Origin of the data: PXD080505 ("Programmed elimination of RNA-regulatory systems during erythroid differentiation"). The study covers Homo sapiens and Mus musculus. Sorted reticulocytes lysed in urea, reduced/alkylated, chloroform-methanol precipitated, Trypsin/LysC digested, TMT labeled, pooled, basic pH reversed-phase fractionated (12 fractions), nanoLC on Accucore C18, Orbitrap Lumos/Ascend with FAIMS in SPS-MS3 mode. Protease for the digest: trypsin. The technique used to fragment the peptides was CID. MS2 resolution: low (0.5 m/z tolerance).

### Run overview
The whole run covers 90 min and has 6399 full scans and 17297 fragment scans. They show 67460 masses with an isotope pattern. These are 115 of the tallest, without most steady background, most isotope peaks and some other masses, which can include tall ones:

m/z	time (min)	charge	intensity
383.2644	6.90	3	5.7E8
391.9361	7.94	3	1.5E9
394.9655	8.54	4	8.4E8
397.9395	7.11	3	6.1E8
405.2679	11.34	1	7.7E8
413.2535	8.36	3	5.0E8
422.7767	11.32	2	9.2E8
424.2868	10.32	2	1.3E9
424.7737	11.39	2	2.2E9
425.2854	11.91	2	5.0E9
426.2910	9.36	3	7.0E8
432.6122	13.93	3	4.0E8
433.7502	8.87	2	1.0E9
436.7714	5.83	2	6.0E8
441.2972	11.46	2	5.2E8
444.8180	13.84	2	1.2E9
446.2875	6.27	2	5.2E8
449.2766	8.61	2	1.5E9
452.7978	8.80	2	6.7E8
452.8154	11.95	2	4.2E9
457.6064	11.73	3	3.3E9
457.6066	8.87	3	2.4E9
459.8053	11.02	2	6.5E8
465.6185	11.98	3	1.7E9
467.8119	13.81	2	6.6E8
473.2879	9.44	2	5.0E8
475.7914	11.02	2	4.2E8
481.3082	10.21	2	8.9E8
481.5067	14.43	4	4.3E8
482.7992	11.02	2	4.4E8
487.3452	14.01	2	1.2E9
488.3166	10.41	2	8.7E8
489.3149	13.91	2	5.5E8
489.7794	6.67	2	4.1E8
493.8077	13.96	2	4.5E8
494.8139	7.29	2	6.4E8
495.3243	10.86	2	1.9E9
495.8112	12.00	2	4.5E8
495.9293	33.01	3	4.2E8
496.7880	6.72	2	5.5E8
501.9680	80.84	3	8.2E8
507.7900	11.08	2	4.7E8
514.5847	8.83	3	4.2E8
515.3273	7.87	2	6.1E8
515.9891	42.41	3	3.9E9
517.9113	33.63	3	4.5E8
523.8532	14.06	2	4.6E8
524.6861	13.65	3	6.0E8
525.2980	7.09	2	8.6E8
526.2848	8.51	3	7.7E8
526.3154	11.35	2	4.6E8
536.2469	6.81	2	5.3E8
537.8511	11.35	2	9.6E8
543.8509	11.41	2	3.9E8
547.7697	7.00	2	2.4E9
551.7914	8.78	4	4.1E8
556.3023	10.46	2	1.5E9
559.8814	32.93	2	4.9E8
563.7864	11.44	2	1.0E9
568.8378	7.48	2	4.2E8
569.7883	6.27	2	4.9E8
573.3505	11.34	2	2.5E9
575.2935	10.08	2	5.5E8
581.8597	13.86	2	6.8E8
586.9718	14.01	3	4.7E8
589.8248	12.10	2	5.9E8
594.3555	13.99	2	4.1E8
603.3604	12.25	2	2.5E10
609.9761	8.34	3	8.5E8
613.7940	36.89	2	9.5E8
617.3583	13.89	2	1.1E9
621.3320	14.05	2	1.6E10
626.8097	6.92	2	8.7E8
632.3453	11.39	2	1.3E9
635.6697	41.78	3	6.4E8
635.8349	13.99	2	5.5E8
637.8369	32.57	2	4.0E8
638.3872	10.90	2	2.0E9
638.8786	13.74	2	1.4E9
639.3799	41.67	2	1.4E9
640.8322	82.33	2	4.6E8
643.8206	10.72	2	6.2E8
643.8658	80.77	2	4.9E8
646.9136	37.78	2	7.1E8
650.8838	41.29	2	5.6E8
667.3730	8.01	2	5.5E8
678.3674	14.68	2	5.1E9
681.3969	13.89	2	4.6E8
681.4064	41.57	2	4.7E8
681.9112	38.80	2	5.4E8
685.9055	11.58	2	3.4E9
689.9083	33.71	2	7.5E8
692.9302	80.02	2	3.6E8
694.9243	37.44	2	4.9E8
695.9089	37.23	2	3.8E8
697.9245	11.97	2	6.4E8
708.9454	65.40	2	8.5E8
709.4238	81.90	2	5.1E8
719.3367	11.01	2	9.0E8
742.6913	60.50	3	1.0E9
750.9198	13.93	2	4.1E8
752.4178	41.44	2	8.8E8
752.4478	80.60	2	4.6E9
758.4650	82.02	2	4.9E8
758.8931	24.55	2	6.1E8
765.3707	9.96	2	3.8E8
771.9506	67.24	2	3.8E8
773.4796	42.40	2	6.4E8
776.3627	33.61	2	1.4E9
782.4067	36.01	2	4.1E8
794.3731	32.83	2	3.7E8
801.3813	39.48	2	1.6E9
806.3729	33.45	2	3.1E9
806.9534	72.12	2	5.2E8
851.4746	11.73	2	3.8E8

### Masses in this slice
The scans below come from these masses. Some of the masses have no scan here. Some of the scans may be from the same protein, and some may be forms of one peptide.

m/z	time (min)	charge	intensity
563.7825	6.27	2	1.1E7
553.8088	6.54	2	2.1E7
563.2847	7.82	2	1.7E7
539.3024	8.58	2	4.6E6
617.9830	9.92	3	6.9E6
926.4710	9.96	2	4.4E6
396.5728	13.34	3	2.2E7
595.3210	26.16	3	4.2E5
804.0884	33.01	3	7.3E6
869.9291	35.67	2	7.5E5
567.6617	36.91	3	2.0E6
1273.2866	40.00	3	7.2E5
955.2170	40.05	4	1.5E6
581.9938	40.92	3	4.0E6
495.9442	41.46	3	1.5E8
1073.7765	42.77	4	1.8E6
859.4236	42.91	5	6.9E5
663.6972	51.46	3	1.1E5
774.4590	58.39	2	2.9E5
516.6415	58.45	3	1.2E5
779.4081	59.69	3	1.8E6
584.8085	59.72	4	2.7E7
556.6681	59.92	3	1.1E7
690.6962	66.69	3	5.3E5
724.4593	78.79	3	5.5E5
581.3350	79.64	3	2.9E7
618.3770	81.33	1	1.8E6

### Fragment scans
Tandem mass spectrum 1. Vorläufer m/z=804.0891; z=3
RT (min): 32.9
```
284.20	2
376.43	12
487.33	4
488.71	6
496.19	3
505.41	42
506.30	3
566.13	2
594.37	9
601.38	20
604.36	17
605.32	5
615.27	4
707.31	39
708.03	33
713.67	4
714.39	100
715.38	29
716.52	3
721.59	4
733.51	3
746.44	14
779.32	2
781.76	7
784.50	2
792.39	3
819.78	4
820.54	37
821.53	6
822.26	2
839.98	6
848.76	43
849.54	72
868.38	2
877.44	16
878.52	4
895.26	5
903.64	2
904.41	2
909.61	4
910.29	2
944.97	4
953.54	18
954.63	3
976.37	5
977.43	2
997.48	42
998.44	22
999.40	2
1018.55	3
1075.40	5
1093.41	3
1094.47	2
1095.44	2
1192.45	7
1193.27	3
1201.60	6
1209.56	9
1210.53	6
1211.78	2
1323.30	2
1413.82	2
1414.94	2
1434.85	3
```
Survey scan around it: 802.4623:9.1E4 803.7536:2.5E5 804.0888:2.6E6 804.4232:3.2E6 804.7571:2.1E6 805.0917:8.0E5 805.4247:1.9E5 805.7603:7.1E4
Rank 1: [TMT6plex]-QEQVPGEPDPQGVSEVEK[TMT6plex] 99%
From: Opioid growth factor receptor (Ogfr, Q99PG2)
Fragment annotation:
- y(1), 376.43
- y(2), 505.41
- y(3), 604.36
- y(4), 733.51
- y(5), 820.54
- y(7)++, 488.71
- y(9), 1201.60
- y(9)++, 601.38
- y(11), 1413.82
- y(11)++, 707.31
- y(14)++, 848.76
- b(3), 615.27
- b(4), 714.39
- b(6), 868.38
- b(7), 997.48
- b(9), 1209.56
- b(12)++, 746.44
- b(16)++ or y(16)-H2O++, 953.54
- y(2) isotope, 506.30
- y(5) isotope, 821.53
- b(7) isotope, 998.44
- b(9) isotope, 1210.53

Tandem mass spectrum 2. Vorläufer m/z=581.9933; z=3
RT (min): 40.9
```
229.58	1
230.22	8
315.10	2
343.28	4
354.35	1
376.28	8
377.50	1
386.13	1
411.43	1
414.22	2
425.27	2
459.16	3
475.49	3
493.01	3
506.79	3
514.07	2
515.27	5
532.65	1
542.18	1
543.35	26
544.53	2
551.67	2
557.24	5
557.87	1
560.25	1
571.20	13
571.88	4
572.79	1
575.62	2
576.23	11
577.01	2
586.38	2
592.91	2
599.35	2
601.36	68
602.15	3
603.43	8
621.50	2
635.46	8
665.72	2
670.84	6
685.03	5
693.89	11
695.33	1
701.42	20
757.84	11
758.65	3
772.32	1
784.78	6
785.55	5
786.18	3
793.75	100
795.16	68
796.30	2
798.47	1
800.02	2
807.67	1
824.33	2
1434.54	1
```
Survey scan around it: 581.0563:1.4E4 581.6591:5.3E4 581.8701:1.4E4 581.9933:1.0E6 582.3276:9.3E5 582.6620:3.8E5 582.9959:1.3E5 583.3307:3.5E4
Rank 1: [TMT6plex]-LAEVGQYEQVK[TMT6plex] with a sodium ion in place of a proton (+21.982 Da) (unlocalised) 90%
From: CCR4-NOT transcription complex subunit 1 (Cnot1, Q6ZQ08)
Fragment annotation:
- y(1), 376.28
- y(2), 475.49
- y(3), 603.43
- y(5)++, 459.16
- y(7)++, 551.67
- y(8)++, 601.36
- y(9)++, 665.72
- y(10)++, 701.42
- b(1), 343.28
- b(3), 543.35
- b(8)++, 571.20
- b(9)++, 635.46
- b(10)++, 685.03
- y(3)-NH3, 586.38
- a(3), 515.27
- precursor-H2O+++, 576.23
- b(3) isotope, 544.53

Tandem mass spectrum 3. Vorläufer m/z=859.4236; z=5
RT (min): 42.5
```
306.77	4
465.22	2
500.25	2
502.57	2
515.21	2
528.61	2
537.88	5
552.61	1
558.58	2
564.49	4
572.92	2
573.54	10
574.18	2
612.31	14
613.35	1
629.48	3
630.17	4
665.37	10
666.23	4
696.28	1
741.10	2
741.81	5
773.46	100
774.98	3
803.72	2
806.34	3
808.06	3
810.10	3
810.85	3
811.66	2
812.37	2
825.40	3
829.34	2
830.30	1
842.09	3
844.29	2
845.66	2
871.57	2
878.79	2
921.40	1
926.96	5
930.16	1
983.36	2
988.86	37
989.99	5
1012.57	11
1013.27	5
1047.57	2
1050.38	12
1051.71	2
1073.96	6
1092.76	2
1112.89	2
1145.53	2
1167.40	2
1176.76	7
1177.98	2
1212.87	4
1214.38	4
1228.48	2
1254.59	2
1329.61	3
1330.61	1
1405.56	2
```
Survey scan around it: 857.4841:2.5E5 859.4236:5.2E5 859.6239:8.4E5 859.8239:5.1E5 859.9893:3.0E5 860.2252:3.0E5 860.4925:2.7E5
Rank 1: [TMT6plex]-AAQSGEGDEALAPTQTLAEK[TMT6plex]PTEGPEAGGAEEEPPGGER with an M+1 precursor 90%
From: STE20-like serine/threonine-protein kinase (Slk, O54988)
Fragment annotation:
- y(6), 612.31
- y(6)++, 306.77
- y(21)++, 1176.76
- y(27)+++, 988.86
- y(28)+++, 1012.57
- b(6), 773.46
- b(10), 1145.53
- b(10)++, 573.54
- b(12), 1329.61
- b(12)++, 665.37
- b(20)++, 1214.38
- y(6) isotope, 613.35
- b(12) isotope, 1330.61

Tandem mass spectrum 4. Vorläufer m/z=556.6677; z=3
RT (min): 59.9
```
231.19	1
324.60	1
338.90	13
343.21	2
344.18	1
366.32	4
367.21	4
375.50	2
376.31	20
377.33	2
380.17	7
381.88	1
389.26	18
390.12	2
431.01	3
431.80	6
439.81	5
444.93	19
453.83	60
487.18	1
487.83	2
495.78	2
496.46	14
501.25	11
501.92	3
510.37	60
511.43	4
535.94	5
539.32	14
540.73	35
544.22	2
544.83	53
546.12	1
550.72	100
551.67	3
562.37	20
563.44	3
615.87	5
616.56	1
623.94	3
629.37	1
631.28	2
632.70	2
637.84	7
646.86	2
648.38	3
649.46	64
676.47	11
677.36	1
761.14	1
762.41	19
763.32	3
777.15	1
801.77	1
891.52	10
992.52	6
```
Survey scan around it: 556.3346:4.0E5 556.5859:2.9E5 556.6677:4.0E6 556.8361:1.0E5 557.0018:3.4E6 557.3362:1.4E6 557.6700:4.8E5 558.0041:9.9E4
Rank 1: [TMT6plex]-LPVHTEISWK[TMT6plex] 99%
From: Gem-associated protein 5 (Gemin5, Q8BX17)
Fragment annotation:
- y(1), 376.31
- y(2), 562.37
- y(3), 649.46
- y(4), 762.41
- y(5), 891.52
- y(6), 992.52
- b(3), 539.32
- b(4), 676.47
- b(4)++, 338.90
- b(5)++, 389.26
- b(6)++, 453.83
- b(7)++, 510.37
- b(9)++, 646.86
- y(6)-H2O++, 487.83
- b(6)-H2O++, 444.93
- b(7)-H2O++, 501.25
- b(8)-H2O++, 544.83
- b(9)-H2O++, 637.84
- precursor-H2O+++, 550.72
- y(1) isotope, 377.33
- y(2) isotope, 563.44
- b(4) isotope, 677.36
- y(4) isotope, 763.32

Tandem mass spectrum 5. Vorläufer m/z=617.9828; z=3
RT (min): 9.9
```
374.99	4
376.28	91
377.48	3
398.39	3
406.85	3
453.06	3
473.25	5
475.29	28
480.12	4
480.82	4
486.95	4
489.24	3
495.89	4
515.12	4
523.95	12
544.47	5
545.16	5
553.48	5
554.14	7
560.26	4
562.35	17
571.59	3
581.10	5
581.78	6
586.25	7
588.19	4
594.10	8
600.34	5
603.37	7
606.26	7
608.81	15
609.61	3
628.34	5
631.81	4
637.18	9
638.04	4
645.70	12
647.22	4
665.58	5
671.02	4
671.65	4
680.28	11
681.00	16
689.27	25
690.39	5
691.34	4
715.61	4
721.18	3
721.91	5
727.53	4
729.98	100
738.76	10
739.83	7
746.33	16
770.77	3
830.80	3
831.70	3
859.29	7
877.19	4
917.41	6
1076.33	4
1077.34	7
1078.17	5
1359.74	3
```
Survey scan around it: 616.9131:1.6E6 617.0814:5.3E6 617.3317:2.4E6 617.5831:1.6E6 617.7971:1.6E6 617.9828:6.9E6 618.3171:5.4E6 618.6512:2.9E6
Rank 1: [TMT6plex]-QDSSVGNEDESVK[TMT6plex] 99%
From: Gem-associated protein 5 (Gemin5, Q8BX17)
Fragment annotation:
- y(1), 376.28
- y(2), 475.29
- y(3), 562.35
- y(9)++, 603.37
- b(2), 473.25
- b(3), 560.26
- b(4), 647.22
- b(5), 746.33
- b(7), 917.41
- b(8)++, 523.95
- b(10)++, 645.70
- b(11)++, 689.27
- b(12)++, 738.76
- b(11)-H2O++, 680.28
- b(12)-H2O++, 729.98
- y(1) isotope, 377.48

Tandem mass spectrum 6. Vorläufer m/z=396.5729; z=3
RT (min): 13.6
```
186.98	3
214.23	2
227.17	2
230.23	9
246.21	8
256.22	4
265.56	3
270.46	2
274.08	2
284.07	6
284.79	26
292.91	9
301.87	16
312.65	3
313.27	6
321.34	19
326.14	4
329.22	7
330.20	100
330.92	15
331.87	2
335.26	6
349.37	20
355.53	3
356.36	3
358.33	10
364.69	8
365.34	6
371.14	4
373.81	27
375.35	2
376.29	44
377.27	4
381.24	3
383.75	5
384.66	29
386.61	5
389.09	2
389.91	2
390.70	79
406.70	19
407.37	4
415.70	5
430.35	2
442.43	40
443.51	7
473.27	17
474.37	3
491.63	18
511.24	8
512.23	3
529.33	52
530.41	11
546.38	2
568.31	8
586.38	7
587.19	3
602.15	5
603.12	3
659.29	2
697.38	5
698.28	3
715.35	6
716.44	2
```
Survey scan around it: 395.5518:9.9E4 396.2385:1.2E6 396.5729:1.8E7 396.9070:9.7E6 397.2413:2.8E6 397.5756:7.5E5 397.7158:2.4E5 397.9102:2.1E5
Rank 1: [TMT6plex]-VLSGE[Dehydrated]DK[TMT6plex] 70%; or [TMT6plex]-VLSGED[Dehydrated]K[TMT6plex] 10%; or [TMT6plex]-VLS[Dehydrated]GEDK[TMT6plex] 5%
From: Hemoglobin subunit alpha (Hba, P01942) (or a close relative)
Fragment annotation for the leading candidate:
- y(1), 376.29
- y(2)++, 246.21
- y(3)++, 301.87
- y(4), 659.29
- y(4)++, 330.20
- y(5)++, 373.81
- b(1), 329.22
- b(2), 442.43
- b(3), 529.33
- b(4), 586.38
- b(5), 697.38
- b(5)++, 349.37
- b(6)++, 406.70
- y(1)-H2O, 358.33
- y(2)-H2O, 473.27
- y(4)-H2O++, 321.34
- y(5)-H2O++, 364.69
- b(4)-H2O++, 284.79
- precursor-H2O+++, 390.70
- y(1) isotope, 377.27
- b(2) isotope, 443.51
- b(3) isotope, 530.41
- b(4) isotope, 587.19

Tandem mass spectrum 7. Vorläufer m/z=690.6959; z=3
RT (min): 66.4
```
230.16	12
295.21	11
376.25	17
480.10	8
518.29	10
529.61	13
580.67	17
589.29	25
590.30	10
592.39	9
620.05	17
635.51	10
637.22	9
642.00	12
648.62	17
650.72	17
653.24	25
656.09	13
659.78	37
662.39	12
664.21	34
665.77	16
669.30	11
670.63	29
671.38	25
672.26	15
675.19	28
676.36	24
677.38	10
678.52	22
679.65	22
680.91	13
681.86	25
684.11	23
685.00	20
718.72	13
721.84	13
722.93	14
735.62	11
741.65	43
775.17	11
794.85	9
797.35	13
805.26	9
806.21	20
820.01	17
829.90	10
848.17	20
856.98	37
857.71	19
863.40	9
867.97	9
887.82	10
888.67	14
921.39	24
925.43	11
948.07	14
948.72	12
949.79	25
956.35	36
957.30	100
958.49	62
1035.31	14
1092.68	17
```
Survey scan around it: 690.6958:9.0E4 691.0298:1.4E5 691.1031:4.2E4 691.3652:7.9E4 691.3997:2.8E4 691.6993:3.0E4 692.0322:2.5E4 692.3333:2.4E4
Rank 1: [TMT6plex]-ETEWLFGMEEGRK[TMT6plex] 99%
From: eEF1A lysine and N-terminal methyltransferase (Mettl13, Q91YR5)
Fragment annotation:
- y(1), 376.25
- y(9)++, 648.62
- y(11)++, 806.21
- b(7), 1092.68
- y(7)++ or b(6)++, 518.29
- y(3) or b(3), 589.29
- y(10)++ or b(10)++, 741.65

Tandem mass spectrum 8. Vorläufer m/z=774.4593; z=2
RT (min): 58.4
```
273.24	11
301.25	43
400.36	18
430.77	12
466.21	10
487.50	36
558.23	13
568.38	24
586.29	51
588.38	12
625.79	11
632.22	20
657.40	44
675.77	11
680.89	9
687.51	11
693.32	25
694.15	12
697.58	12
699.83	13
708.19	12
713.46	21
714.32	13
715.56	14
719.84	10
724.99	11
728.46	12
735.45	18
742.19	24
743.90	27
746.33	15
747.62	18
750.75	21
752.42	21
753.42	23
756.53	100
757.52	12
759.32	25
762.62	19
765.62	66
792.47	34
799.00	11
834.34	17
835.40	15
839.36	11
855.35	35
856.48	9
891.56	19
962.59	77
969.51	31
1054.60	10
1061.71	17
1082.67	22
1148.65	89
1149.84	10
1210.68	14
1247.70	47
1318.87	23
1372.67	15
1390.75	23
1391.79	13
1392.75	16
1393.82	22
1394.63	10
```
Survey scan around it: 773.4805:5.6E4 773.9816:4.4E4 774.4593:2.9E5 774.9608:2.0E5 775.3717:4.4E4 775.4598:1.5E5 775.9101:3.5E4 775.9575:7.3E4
Rank 1: [TMT6plex]-AVSVAVVNLQYR 99%
From: Protoporphyrinogen oxidase (Ppox, P51175)
Fragment annotation:
- y(3), 466.21
- y(5), 693.32
- y(6), 792.47
- y(7), 891.56
- y(8), 962.59
- y(9), 1061.71
- y(10), 1148.65
- y(11), 1247.70
- b(1), 301.25
- b(2), 400.36
- b(3), 487.50
- b(4), 586.29
- b(5), 657.40
- b(6), 756.53
- b(7), 855.35
- b(8), 969.51
- b(9), 1082.67
- b(10), 1210.68
- b(4)-H2O, 568.38
- a(1), 273.24
- precursor-H2O++, 765.62
- y(5) isotope, 694.15
- b(6) isotope, 757.52
- b(7) isotope, 856.48
- y(10) isotope, 1149.84

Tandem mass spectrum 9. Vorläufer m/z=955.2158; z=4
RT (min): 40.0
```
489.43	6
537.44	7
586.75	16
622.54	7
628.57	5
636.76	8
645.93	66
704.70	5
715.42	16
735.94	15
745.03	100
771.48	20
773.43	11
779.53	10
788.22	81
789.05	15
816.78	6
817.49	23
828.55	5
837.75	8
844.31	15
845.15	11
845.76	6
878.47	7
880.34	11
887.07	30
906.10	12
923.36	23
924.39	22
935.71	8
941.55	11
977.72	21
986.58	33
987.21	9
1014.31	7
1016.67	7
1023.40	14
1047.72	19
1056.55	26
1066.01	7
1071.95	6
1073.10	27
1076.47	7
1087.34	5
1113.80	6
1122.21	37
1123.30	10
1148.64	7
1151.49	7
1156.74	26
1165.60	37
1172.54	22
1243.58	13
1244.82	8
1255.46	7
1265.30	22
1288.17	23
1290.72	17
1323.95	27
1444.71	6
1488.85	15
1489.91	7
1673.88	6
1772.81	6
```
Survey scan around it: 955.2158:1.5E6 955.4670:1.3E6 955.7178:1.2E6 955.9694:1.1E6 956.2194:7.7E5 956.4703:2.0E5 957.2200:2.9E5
Rank 1: [TMT6plex]-VEEGAEGDGVASNTQVQASALSPTPSEC[Carbamidomethyl]PESQK[TMT6plex] 99%
From: Opioid growth factor receptor (Ogfr, Q99PG2)
Fragment annotation:
- y(5), 817.49
- y(6)++, 489.43
- y(9), 1290.72
- y(9)++, 645.93
- y(11), 1488.85
- y(11)++, 745.03
- y(12)++, 788.22
- y(17)++, 1023.40
- y(18)++, 1073.10
- y(22)++, 1288.17
- y(23)++, 1323.95
- b(5), 715.42
- b(6), 844.31
- b(8), 1016.67
- b(9)++, 537.44
- b(10), 1172.54
- b(11), 1243.58
- b(13), 1444.71
- b(14)++, 773.43
- b(15), 1673.88
- b(16), 1772.81
- b(16)++, 887.07
- b(18)++, 986.58
- b(21)++, 1122.21
- b(22)++, 1165.60
- b(22)-H2O++, 1156.74
- b(18)-H2O++ or y(6), 977.72
- b(20)-H2O++ or b(9)-NH3, 1056.55
- y(11) isotope, 1489.91

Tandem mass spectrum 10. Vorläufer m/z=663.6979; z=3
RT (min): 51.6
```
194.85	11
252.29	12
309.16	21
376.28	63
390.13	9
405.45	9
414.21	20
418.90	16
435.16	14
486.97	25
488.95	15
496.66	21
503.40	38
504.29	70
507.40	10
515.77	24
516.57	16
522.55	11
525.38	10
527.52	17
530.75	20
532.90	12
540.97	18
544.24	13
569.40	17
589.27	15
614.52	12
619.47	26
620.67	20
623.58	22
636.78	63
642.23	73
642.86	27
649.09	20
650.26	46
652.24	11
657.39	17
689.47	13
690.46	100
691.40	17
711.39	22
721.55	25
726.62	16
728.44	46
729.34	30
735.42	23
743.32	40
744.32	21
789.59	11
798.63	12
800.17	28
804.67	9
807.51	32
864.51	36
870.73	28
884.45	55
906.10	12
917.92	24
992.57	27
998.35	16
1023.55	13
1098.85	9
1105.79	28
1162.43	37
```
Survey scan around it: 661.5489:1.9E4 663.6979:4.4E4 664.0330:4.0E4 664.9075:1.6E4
Rank 1: [TMT6plex]-C[Carbamidomethyl]IPQYTIGHWQK[TMT6plex] 80%; or [TMT6plex]-C[Carbamidomethyl]IPQYTLGHWQK[TMT6plex] 15%
From: Protoporphyrinogen oxidase (Ppox, P51175)
Fragment annotation for the leading candidate:
- y(1), 376.28
- y(2), 504.29
- y(3), 690.46
- y(5), 884.45
- y(7), 1098.85
- b(1), 390.13
- b(2), 503.40
- b(4), 728.44
- b(6), 992.57
- b(7), 1105.79
- b(8), 1162.43
- b(9)++, 650.26
- b(10)++, 743.32
- b(11)++, 807.51
- b(4)-NH3, 711.39
- b(11)-H2O++, 798.63
- y(10)+++ or b(6)++, 496.66
- y(3) isotope, 691.40

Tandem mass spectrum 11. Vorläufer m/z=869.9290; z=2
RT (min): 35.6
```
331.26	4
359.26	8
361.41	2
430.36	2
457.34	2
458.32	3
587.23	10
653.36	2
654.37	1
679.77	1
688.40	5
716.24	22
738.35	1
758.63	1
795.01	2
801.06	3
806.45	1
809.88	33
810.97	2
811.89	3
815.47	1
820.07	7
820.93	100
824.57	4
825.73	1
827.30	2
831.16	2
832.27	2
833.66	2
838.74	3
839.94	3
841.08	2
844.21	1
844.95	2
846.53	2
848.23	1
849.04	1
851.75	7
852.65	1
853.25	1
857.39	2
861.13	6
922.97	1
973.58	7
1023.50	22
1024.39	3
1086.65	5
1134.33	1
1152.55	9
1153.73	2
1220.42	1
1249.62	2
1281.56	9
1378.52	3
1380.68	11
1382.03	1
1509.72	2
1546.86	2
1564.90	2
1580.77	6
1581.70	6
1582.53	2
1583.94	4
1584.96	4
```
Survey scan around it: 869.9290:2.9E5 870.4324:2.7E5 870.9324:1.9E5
Rank 1: [TMT6plex]-EVEEPC[Carbamidomethyl]IYESVR 99%
From: Dual adapter for phosphotyrosine and 3-phosphotyrosine and 3-phosphoinositide (Dapp1, Q9QXT1)
Fragment annotation:
- y(3), 361.41
- y(5), 653.36
- y(8), 1023.50
- y(9), 1152.55
- y(10), 1281.56
- y(11), 1380.68
- b(1), 359.26
- b(2), 458.32
- b(3), 587.23
- b(4), 716.24
- b(6), 973.58
- b(7), 1086.65
- b(8), 1249.62
- b(9), 1378.52
- b(11)-H2O, 1546.86
- a(1), 331.26
- a(4), 688.40
- precursor-H2O++, 861.13
- y(8) isotope, 1024.39
- y(9) isotope, 1153.73

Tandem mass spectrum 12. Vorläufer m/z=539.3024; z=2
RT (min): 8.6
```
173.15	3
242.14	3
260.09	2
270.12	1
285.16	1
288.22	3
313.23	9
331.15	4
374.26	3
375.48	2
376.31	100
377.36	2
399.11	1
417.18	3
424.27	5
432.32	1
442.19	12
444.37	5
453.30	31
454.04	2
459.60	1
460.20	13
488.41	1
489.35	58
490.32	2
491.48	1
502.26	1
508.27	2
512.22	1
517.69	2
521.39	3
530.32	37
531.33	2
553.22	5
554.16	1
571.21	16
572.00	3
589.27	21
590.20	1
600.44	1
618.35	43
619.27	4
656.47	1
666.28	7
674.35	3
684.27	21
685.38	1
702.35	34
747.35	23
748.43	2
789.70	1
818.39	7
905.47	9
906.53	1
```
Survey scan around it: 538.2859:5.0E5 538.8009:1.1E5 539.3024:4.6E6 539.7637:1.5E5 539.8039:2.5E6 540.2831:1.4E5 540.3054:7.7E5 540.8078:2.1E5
Rank 1: TASAEEIK[TMT6plex] 99%
From: Phospholipase A-2-activating protein (Plaa, P27612)
Fragment annotation:
- y(1), 376.31
- y(2), 489.35
- y(3), 618.35
- y(4), 747.35
- y(4)++, 374.26
- y(5), 818.39
- y(6), 905.47
- y(6)++, 453.30
- b(2), 173.15
- b(3), 260.09
- b(4), 331.15
- b(5), 460.20
- b(6), 589.27
- b(7), 702.35
- y(6)-H2O++, 444.37
- b(3)-H2O, 242.14
- b(4)-H2O, 313.23
- b(5)-H2O, 442.19
- b(6)-H2O, 571.21
- b(7)-H2O, 684.27
- a(7), 674.35
- precursor-H2O++, 530.32
- y(1) isotope, 377.36
- y(2) isotope, 490.32
- b(6) isotope, 590.20
- y(3) isotope, 619.27
- b(7)-H2O isotope, 685.38
- y(4) isotope, 748.43
- y(6) isotope, 906.53

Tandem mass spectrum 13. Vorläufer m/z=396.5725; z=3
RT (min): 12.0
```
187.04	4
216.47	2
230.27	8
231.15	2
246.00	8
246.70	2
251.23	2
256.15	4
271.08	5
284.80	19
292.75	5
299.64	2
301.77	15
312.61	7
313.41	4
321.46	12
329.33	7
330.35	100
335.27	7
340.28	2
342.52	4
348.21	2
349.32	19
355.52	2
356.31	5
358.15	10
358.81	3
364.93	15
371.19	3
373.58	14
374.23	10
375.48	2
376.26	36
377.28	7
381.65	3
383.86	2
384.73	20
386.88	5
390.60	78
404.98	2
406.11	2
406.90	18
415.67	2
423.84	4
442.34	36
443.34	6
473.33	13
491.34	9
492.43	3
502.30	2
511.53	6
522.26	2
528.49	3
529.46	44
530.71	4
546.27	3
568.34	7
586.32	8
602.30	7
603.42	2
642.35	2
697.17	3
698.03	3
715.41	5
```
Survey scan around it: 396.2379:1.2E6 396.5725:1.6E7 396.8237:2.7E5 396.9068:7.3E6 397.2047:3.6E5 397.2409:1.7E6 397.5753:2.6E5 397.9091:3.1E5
Rank 1: [TMT6plex]-VLSGE[Dehydrated]DK[TMT6plex] 40%; or [TMT6plex]-VLSGED[Dehydrated]K[TMT6plex] 30%; or [TMT6plex]-VLS[Dehydrated]GEDK[TMT6plex] 20%
From: Hemoglobin subunit alpha (Hba, P01942) (or a close relative)
Fragment annotation for the leading candidate:
- y(1), 376.26
- y(2), 491.34
- y(3), 602.30
- y(3)++, 301.77
- y(4)++, 330.35
- y(5)++, 373.58
- b(1), 329.33
- b(2), 442.34
- b(3), 529.46
- b(4), 586.32
- b(5)++, 349.32
- b(6)++, 406.90
- y(2)-H2O, 473.33
- y(5)-H2O++, 364.93
- b(4)-H2O, 568.34
- b(4)-H2O++, 284.80
- precursor-H2O+++, 390.60
- y(1) isotope, 377.28
- b(2) isotope, 443.34
- y(2) isotope, 492.43
- y(3) isotope, 603.42

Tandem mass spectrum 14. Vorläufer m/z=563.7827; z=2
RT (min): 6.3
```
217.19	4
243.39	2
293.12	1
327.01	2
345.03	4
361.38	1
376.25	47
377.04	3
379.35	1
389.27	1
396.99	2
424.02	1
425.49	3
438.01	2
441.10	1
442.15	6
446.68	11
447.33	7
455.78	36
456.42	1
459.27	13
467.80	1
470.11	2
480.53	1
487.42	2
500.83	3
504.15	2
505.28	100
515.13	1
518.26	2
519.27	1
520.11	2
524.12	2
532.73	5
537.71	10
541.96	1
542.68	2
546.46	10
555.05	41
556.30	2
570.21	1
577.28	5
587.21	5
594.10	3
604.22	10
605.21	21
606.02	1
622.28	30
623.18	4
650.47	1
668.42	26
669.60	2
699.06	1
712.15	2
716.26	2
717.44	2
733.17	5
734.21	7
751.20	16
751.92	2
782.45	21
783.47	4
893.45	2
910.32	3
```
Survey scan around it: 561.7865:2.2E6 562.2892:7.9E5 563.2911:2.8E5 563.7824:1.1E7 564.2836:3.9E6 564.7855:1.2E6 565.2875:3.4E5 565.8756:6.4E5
Rank 1: TDQNYEK[TMT6plex] 98%
From: Leucine--tRNA ligase, cytoplasmic (Lars1, Q8BMJ2)
Fragment annotation:
- y(1), 376.25
- y(2), 505.28
- y(3), 668.42
- y(4), 782.45
- y(5)++, 455.78
- b(2), 217.19
- b(3), 345.03
- b(4), 459.27
- b(5), 622.28
- b(6), 751.20
- y(2)-H2O, 487.42
- y(5)-NH3, 893.45
- y(5)-H2O++, 446.68
- b(4)-NH3, 442.15
- b(5)-H2O, 604.22
- b(5)-NH3, 605.21
- b(6)-H2O, 733.17
- b(6)-NH3, 734.21
- precursor-H2O++, 555.05
- b(5)-NH3 isotope, 606.02
- b(5) isotope, 623.18
- y(3) isotope, 669.60
- y(4) isotope, 783.47

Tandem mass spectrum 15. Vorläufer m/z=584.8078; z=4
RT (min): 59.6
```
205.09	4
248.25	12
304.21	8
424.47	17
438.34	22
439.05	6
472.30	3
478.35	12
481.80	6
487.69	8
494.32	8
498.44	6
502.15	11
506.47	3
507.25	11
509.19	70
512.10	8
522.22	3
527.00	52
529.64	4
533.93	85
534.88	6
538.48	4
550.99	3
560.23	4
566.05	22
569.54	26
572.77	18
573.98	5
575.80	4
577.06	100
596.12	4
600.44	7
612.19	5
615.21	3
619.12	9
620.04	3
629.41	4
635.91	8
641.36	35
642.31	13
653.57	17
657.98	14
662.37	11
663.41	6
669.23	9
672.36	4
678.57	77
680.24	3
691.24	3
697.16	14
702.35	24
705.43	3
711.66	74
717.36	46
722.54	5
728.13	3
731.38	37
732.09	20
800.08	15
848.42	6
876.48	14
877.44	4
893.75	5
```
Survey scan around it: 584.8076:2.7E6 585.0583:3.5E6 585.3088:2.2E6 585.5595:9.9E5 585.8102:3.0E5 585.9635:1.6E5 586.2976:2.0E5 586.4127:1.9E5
Rank 1: [TMT6plex]-TYFPHFDVSHGSAQ[Deamidated]VK[TMT6plex]G 90%
From: Hemoglobin subunit alpha (Hba, P01942) (or a close relative)
Fragment annotation:
- y(7), 876.48
- y(8)++, 507.25
- y(9)++, 550.99
- y(10)++, 600.44
- y(11)++, 657.98
- y(13)++, 800.08
- y(13)+++, 533.93
- y(14)++, 848.42
- y(14)+++, 566.05
- b(2), 494.32
- b(3), 641.36
- b(5)++, 438.34
- b(7)++, 569.54
- b(8)++, 619.12
- b(9)++, 662.37
- b(9)-H2O++, 653.57
- b(3) isotope, 642.31
- y(7) isotope, 877.44

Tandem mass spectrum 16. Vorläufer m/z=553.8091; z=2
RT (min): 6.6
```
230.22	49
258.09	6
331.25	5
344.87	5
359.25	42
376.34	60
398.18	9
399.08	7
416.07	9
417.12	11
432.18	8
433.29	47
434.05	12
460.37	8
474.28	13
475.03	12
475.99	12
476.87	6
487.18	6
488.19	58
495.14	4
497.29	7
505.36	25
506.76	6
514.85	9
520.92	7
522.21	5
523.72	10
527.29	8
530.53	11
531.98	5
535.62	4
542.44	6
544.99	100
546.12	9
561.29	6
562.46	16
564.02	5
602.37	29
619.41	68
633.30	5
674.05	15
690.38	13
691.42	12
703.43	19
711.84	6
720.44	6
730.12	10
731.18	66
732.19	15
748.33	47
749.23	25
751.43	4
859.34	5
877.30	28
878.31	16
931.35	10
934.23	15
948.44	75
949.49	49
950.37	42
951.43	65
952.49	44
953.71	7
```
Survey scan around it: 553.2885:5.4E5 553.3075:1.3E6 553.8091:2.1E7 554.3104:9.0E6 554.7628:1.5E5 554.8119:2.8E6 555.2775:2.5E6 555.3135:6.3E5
Rank 1: none found

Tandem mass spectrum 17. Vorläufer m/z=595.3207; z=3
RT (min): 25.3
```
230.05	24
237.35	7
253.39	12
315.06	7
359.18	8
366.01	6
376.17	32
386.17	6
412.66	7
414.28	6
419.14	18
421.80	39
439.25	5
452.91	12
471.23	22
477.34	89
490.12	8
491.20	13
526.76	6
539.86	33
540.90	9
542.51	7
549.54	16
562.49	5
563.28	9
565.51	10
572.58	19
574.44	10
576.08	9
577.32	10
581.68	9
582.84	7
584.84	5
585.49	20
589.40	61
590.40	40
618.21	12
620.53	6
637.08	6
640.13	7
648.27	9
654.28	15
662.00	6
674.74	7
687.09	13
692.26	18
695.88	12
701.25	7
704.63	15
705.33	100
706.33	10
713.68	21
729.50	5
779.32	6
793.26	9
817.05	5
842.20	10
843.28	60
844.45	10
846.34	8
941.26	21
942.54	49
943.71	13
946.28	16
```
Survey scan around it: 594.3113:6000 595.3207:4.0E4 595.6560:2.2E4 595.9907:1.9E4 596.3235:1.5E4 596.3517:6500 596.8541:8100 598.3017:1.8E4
Rank 1: [TMT6plex]-EPEEEVHDLTK[TMT6plex] 99%
From: Fermitin family homolog 3 (Fermt3, Q8K1B8)
Fragment annotation:
- y(1), 376.17
- y(2), 477.34
- y(4), 705.33
- y(5)++, 421.80
- y(6)++, 471.23
- y(10)++, 713.68
- b(1), 359.18
- b(5), 843.28
- b(6), 942.54
- b(9)++, 654.28
- y(7)-H2O++, 526.76
- b(10)-H2O++, 695.88
- precursor-H2O+++, 589.40
- y(4) isotope, 706.33
- b(5) isotope, 844.45
- b(6) isotope, 943.71

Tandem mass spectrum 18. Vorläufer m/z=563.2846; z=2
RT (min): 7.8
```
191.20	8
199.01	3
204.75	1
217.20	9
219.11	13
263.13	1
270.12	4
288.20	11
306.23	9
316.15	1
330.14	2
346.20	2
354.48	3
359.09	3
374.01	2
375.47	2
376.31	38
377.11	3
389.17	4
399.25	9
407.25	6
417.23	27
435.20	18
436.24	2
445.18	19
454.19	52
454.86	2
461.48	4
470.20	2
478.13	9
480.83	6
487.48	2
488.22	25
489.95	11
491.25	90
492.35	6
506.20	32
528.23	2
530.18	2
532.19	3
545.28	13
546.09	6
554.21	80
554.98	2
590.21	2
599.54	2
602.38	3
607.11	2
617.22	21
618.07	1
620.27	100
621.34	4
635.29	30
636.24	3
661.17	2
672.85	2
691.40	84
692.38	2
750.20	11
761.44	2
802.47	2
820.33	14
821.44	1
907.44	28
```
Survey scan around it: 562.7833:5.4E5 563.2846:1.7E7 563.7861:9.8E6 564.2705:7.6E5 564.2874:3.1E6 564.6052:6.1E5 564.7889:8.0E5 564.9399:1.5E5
Rank 1: FASEAEDK[TMT6plex] 99%
From: Leucine--tRNA ligase, cytoplasmic (Lars1, Q8BMJ2)
Fragment annotation:
- y(1), 376.31
- y(2), 491.25
- y(3), 620.27
- y(4), 691.40
- y(4)++, 346.20
- y(5), 820.33
- y(6), 907.44
- y(6)++, 454.19
- y(7)++, 489.95
- b(2), 219.11
- b(3), 306.23
- b(4), 435.20
- b(5), 506.20
- b(6), 635.29
- b(7), 750.20
- y(3)-H2O, 602.38
- y(6)-H2O++, 445.18
- b(3)-H2O, 288.20
- b(4)-H2O, 417.23
- b(5)-H2O, 488.22
- b(6)-H2O, 617.22
- a(2), 191.20
- a(4), 407.25
- precursor-H2O++, 554.21
- y(1) isotope, 377.11
- b(4) isotope, 436.24
- y(2) isotope, 492.35
- b(6)-H2O isotope, 618.07
- y(3) isotope, 621.34
- b(6) isotope, 636.24
- y(4) isotope, 692.38
- y(5) isotope, 821.44

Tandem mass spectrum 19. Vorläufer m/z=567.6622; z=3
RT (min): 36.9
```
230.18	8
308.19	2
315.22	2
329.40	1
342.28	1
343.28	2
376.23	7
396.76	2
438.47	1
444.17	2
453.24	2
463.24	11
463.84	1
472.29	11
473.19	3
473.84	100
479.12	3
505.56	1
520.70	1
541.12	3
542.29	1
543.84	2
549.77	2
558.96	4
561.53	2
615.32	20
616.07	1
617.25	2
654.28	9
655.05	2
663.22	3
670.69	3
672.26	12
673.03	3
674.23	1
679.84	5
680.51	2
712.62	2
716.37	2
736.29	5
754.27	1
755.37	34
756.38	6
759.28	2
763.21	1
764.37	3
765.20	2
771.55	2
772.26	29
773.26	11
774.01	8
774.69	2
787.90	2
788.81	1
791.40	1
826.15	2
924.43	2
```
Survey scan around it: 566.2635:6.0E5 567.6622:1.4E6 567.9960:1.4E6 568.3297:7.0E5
Rank 1: not identified

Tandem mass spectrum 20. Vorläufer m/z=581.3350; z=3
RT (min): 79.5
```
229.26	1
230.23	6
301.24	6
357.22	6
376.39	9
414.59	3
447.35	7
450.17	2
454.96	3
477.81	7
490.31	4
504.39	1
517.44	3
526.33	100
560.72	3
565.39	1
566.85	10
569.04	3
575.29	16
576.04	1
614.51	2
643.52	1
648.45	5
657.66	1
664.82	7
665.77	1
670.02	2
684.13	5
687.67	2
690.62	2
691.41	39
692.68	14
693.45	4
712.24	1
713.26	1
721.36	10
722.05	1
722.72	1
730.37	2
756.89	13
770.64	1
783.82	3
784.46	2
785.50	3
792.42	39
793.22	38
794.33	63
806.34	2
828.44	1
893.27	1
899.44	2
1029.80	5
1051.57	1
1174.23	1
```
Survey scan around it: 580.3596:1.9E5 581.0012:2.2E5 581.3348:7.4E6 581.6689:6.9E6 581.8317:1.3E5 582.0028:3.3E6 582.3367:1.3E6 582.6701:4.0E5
Rank 1: [TMT6plex]-AITGASLADIMAK[TMT6plex], carrying a sodium ion in place of a proton (+21.982 Da) at an undetermined site 90%
From: Large ribosomal subunit protein eL24 (Rpl24, Q8BP67)
Fragment annotation:
- y(1), 376.39
- y(2), 447.35
- y(4), 691.41
- y(10)++, 614.51
- y(11)++, 664.82
- y(12)++, 721.36
- b(1), 301.24
- b(6), 730.37
- b(9), 1051.57
- b(9)++, 526.33
- b(11)++, 648.45
- b(12)++, 684.13
- b(9)-H2O++, 517.44
- precursor-H2O+++, 575.29

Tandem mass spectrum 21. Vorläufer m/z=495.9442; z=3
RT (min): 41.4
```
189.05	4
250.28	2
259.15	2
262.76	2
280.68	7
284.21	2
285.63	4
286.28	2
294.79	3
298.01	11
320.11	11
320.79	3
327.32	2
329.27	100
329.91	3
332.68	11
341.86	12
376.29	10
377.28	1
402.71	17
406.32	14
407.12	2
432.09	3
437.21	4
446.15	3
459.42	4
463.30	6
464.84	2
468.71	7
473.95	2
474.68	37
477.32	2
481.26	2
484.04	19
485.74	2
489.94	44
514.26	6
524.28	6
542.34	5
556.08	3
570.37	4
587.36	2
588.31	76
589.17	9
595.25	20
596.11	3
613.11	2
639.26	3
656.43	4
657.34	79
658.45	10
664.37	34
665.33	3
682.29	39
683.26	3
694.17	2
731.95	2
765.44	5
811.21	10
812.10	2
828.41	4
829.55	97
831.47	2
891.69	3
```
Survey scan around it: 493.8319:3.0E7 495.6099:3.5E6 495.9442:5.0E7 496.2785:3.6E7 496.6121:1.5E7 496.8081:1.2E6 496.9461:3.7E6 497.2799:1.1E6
Rank 1: [TMT6plex]-M[Oxidation]FASFPTT[Dehydrated]K[TMT6plex] 50%; or [TMT6plex]-M[Oxidation]FASFPT[Dehydrated]TK[TMT6plex] 40%
From: Hemoglobin subunit alpha (Hba, P01942) (or a close relative)
Fragment annotation for the leading candidate:
- y(1), 376.29
- y(2), 459.42
- y(3)++, 280.68
- y(4), 657.34
- y(4)++, 329.27
- y(5)++, 402.71
- y(6)++, 446.15
- b(2), 524.28
- b(3), 595.25
- b(4), 682.29
- b(4)++, 341.86
- b(7)++, 514.26
- y(3)-H2O, 542.34
- y(4)-H2O++, 320.11
- b(4)-H2O++, 332.68
- b(5)-H2O++, 406.32
- precursor-H2O+++, 489.94
- b(3) isotope, 596.11
- y(4) isotope, 658.45
- b(4) isotope, 683.26

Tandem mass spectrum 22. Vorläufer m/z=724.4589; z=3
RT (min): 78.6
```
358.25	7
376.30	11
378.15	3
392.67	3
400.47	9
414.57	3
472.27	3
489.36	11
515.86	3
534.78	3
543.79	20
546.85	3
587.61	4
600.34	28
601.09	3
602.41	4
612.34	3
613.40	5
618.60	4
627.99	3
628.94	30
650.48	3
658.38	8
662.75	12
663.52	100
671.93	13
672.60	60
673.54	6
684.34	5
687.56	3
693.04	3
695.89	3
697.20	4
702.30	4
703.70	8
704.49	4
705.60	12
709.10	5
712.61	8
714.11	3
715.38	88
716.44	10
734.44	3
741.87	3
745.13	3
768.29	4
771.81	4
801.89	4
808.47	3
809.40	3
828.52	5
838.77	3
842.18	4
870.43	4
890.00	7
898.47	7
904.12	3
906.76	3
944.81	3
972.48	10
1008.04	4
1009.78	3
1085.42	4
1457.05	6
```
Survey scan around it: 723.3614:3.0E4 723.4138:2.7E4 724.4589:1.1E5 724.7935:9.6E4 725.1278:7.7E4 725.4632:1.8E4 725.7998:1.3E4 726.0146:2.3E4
Rank 1: [TMT6plex]-K[TMT6plex]VIASELGSLPELK[TMT6plex] 99%
From: Leucine--tRNA ligase, cytoplasmic (Lars1, Q8BMJ2)
Fragment annotation:
- y(1), 376.30
- y(2), 489.36
- y(4), 715.38
- y(5), 828.52
- y(7), 972.48
- b(1), 587.61
- b(3)++, 400.47
- b(8)++, 628.94
- b(9)++, 672.60
- b(10), 1457.05
- b(12)++, 842.18
- b(9)-H2O++, 663.52
- b(6)++ or y(8)++, 543.79
- b(7)++ or y(3)-H2O, 600.34
- y(4) isotope, 716.44

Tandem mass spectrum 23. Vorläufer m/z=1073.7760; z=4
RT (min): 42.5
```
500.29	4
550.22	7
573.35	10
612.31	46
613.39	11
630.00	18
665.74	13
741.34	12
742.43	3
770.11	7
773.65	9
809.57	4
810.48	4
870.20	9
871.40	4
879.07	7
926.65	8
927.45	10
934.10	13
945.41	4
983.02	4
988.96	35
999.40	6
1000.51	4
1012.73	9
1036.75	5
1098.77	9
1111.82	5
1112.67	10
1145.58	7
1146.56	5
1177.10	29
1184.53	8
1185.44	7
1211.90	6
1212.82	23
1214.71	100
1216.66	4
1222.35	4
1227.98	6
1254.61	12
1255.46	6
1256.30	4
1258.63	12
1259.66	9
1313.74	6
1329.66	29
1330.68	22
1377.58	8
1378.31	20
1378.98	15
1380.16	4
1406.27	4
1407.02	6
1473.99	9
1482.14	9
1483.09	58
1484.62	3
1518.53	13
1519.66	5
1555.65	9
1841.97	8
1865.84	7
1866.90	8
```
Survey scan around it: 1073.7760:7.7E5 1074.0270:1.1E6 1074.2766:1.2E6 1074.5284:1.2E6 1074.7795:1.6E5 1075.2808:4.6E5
Rank 1: [TMT6plex]-AAQSGEGDEALAPTQTLAEK[TMT6plex]PTEGPEAGGAEEEPPGGER 90%
From: STE20-like serine/threonine-protein kinase (Slk, O54988)
Fragment annotation:
- y(6), 612.31
- y(7), 741.34
- y(9), 999.40
- y(12), 1184.53
- y(19), 1865.84
- y(27)++, 1482.14
- y(27)+++, 988.96
- b(3), 500.29
- b(8), 945.41
- b(10), 1145.58
- b(10)++, 573.35
- b(11), 1258.63
- b(11)++, 630.00
- b(12), 1329.66
- b(23)++, 1377.58
- b(24)++, 1406.27
- b(8)-H2O, 927.45
- a(17), 1841.97
- y(6) isotope, 613.39
- y(7) isotope, 742.43
- y(9) isotope, 1000.51
- b(10) isotope, 1146.56
- b(11) isotope, 1259.66
- b(12) isotope, 1330.68
- y(19) isotope, 1866.90

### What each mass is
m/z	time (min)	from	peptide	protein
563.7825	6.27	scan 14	TDQNYEK[TMT6plex]	Lars1
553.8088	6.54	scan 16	unlabelled	-
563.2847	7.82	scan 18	FASEAEDK[TMT6plex]	Lars1
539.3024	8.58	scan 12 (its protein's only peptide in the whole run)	TASAEEIK[TMT6plex]	Plaa (rests on one peptide)
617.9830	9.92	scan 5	[TMT6plex]-QDSSVGNEDESVK[TMT6plex]	Gemin5
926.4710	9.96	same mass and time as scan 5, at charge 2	[TMT6plex]-QDSSVGNEDESVK[TMT6plex]	Gemin5
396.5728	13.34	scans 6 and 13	[TMT6plex]-VLSGE[Dehydrated]DK[TMT6plex] (site uncertain)	Hba (or a close relative)
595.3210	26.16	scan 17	[TMT6plex]-EPEEEVHDLTK[TMT6plex]	Fermt3
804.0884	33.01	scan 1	[TMT6plex]-QEQVPGEPDPQGVSEVEK[TMT6plex]	Ogfr
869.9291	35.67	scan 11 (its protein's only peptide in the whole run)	[TMT6plex]-EVEEPC[Carbamidomethyl]IYESVR	Dapp1 (rests on one peptide)
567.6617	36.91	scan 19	unlabelled	-
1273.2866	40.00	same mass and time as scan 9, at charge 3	[TMT6plex]-VEEGAEGDGVASNTQVQASALSPTPSEC[Carbamidomethyl]PESQK[TMT6plex]	Ogfr
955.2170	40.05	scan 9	[TMT6plex]-VEEGAEGDGVASNTQVQASALSPTPSEC[Carbamidomethyl]PESQK[TMT6plex]	Ogfr
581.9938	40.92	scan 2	[TMT6plex]-LAEVGQYEQVK[TMT6plex], carrying a sodium ion in place of a proton (+21.982 Da) at an undetermined site	Cnot1
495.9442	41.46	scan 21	[TMT6plex]-M[Oxidation]FASFPTT[Dehydrated]K[TMT6plex] (site uncertain)	Hba (or a close relative)
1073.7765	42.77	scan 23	[TMT6plex]-AAQSGEGDEALAPTQTLAEK[TMT6plex]PTEGPEAGGAEEEPPGGER	Slk
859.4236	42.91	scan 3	[TMT6plex]-AAQSGEGDEALAPTQTLAEK[TMT6plex]PTEGPEAGGAEEEPPGGER with an M+1 precursor	Slk
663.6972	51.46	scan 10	[TMT6plex]-C[Carbamidomethyl]IPQYTIGHWQK[TMT6plex] (I or L uncertain)	Ppox
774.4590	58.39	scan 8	[TMT6plex]-AVSVAVVNLQYR	Ppox
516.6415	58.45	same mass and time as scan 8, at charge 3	[TMT6plex]-AVSVAVVNLQYR	Ppox
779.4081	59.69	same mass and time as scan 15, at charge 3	[TMT6plex]-TYFPHFDVSHGSAQ[Deamidated]VK[TMT6plex]G	Hba (or a close relative)
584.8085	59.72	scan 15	[TMT6plex]-TYFPHFDVSHGSAQ[Deamidated]VK[TMT6plex]G	Hba (or a close relative)
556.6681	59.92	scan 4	[TMT6plex]-LPVHTEISWK[TMT6plex]	Gemin5
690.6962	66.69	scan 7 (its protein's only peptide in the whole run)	[TMT6plex]-ETEWLFGMEEGRK[TMT6plex]	Mettl13 (rests on one peptide)
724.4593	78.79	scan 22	[TMT6plex]-K[TMT6plex]VIASELGSLPELK[TMT6plex]	Lars1
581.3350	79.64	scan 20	[TMT6plex]-AITGASLADIMAK[TMT6plex] + a sodium ion in place of a proton (+21.982 Da) (site open)	Rpl24
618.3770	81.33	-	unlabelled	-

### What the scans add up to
- Scans 1 and 9: 2 peptides of Opioid growth factor receptor (Ogfr, Q99PG2). These scans cover residues 375-392 and 431-463 of its 633 residues.
- Scans 4 and 5: 2 peptides of Gem-associated protein 5 (Gemin5, Q8BX17). These scans cover residues 536-545 and 755-767 of its 1502 residues.
- Scans 6, 13, 15 and 21: 3 peptides of Hemoglobin subunit alpha (Hba, P01942). These scans cover residues 2-8 and 33-58 of its 142 residues.
- Scans 8 and 10: 2 peptides of Protoporphyrinogen oxidase (Ppox, P51175). These scans cover residues 311-322 and 418-429 of its 477 residues.
- Scans 14, 18 and 22: 3 peptides of Leucine--tRNA ligase, cytoplasmic (Lars1, Q8BMJ2). These scans cover residues 810-816, 972-985 and 1042-1049 of its 1178 residues.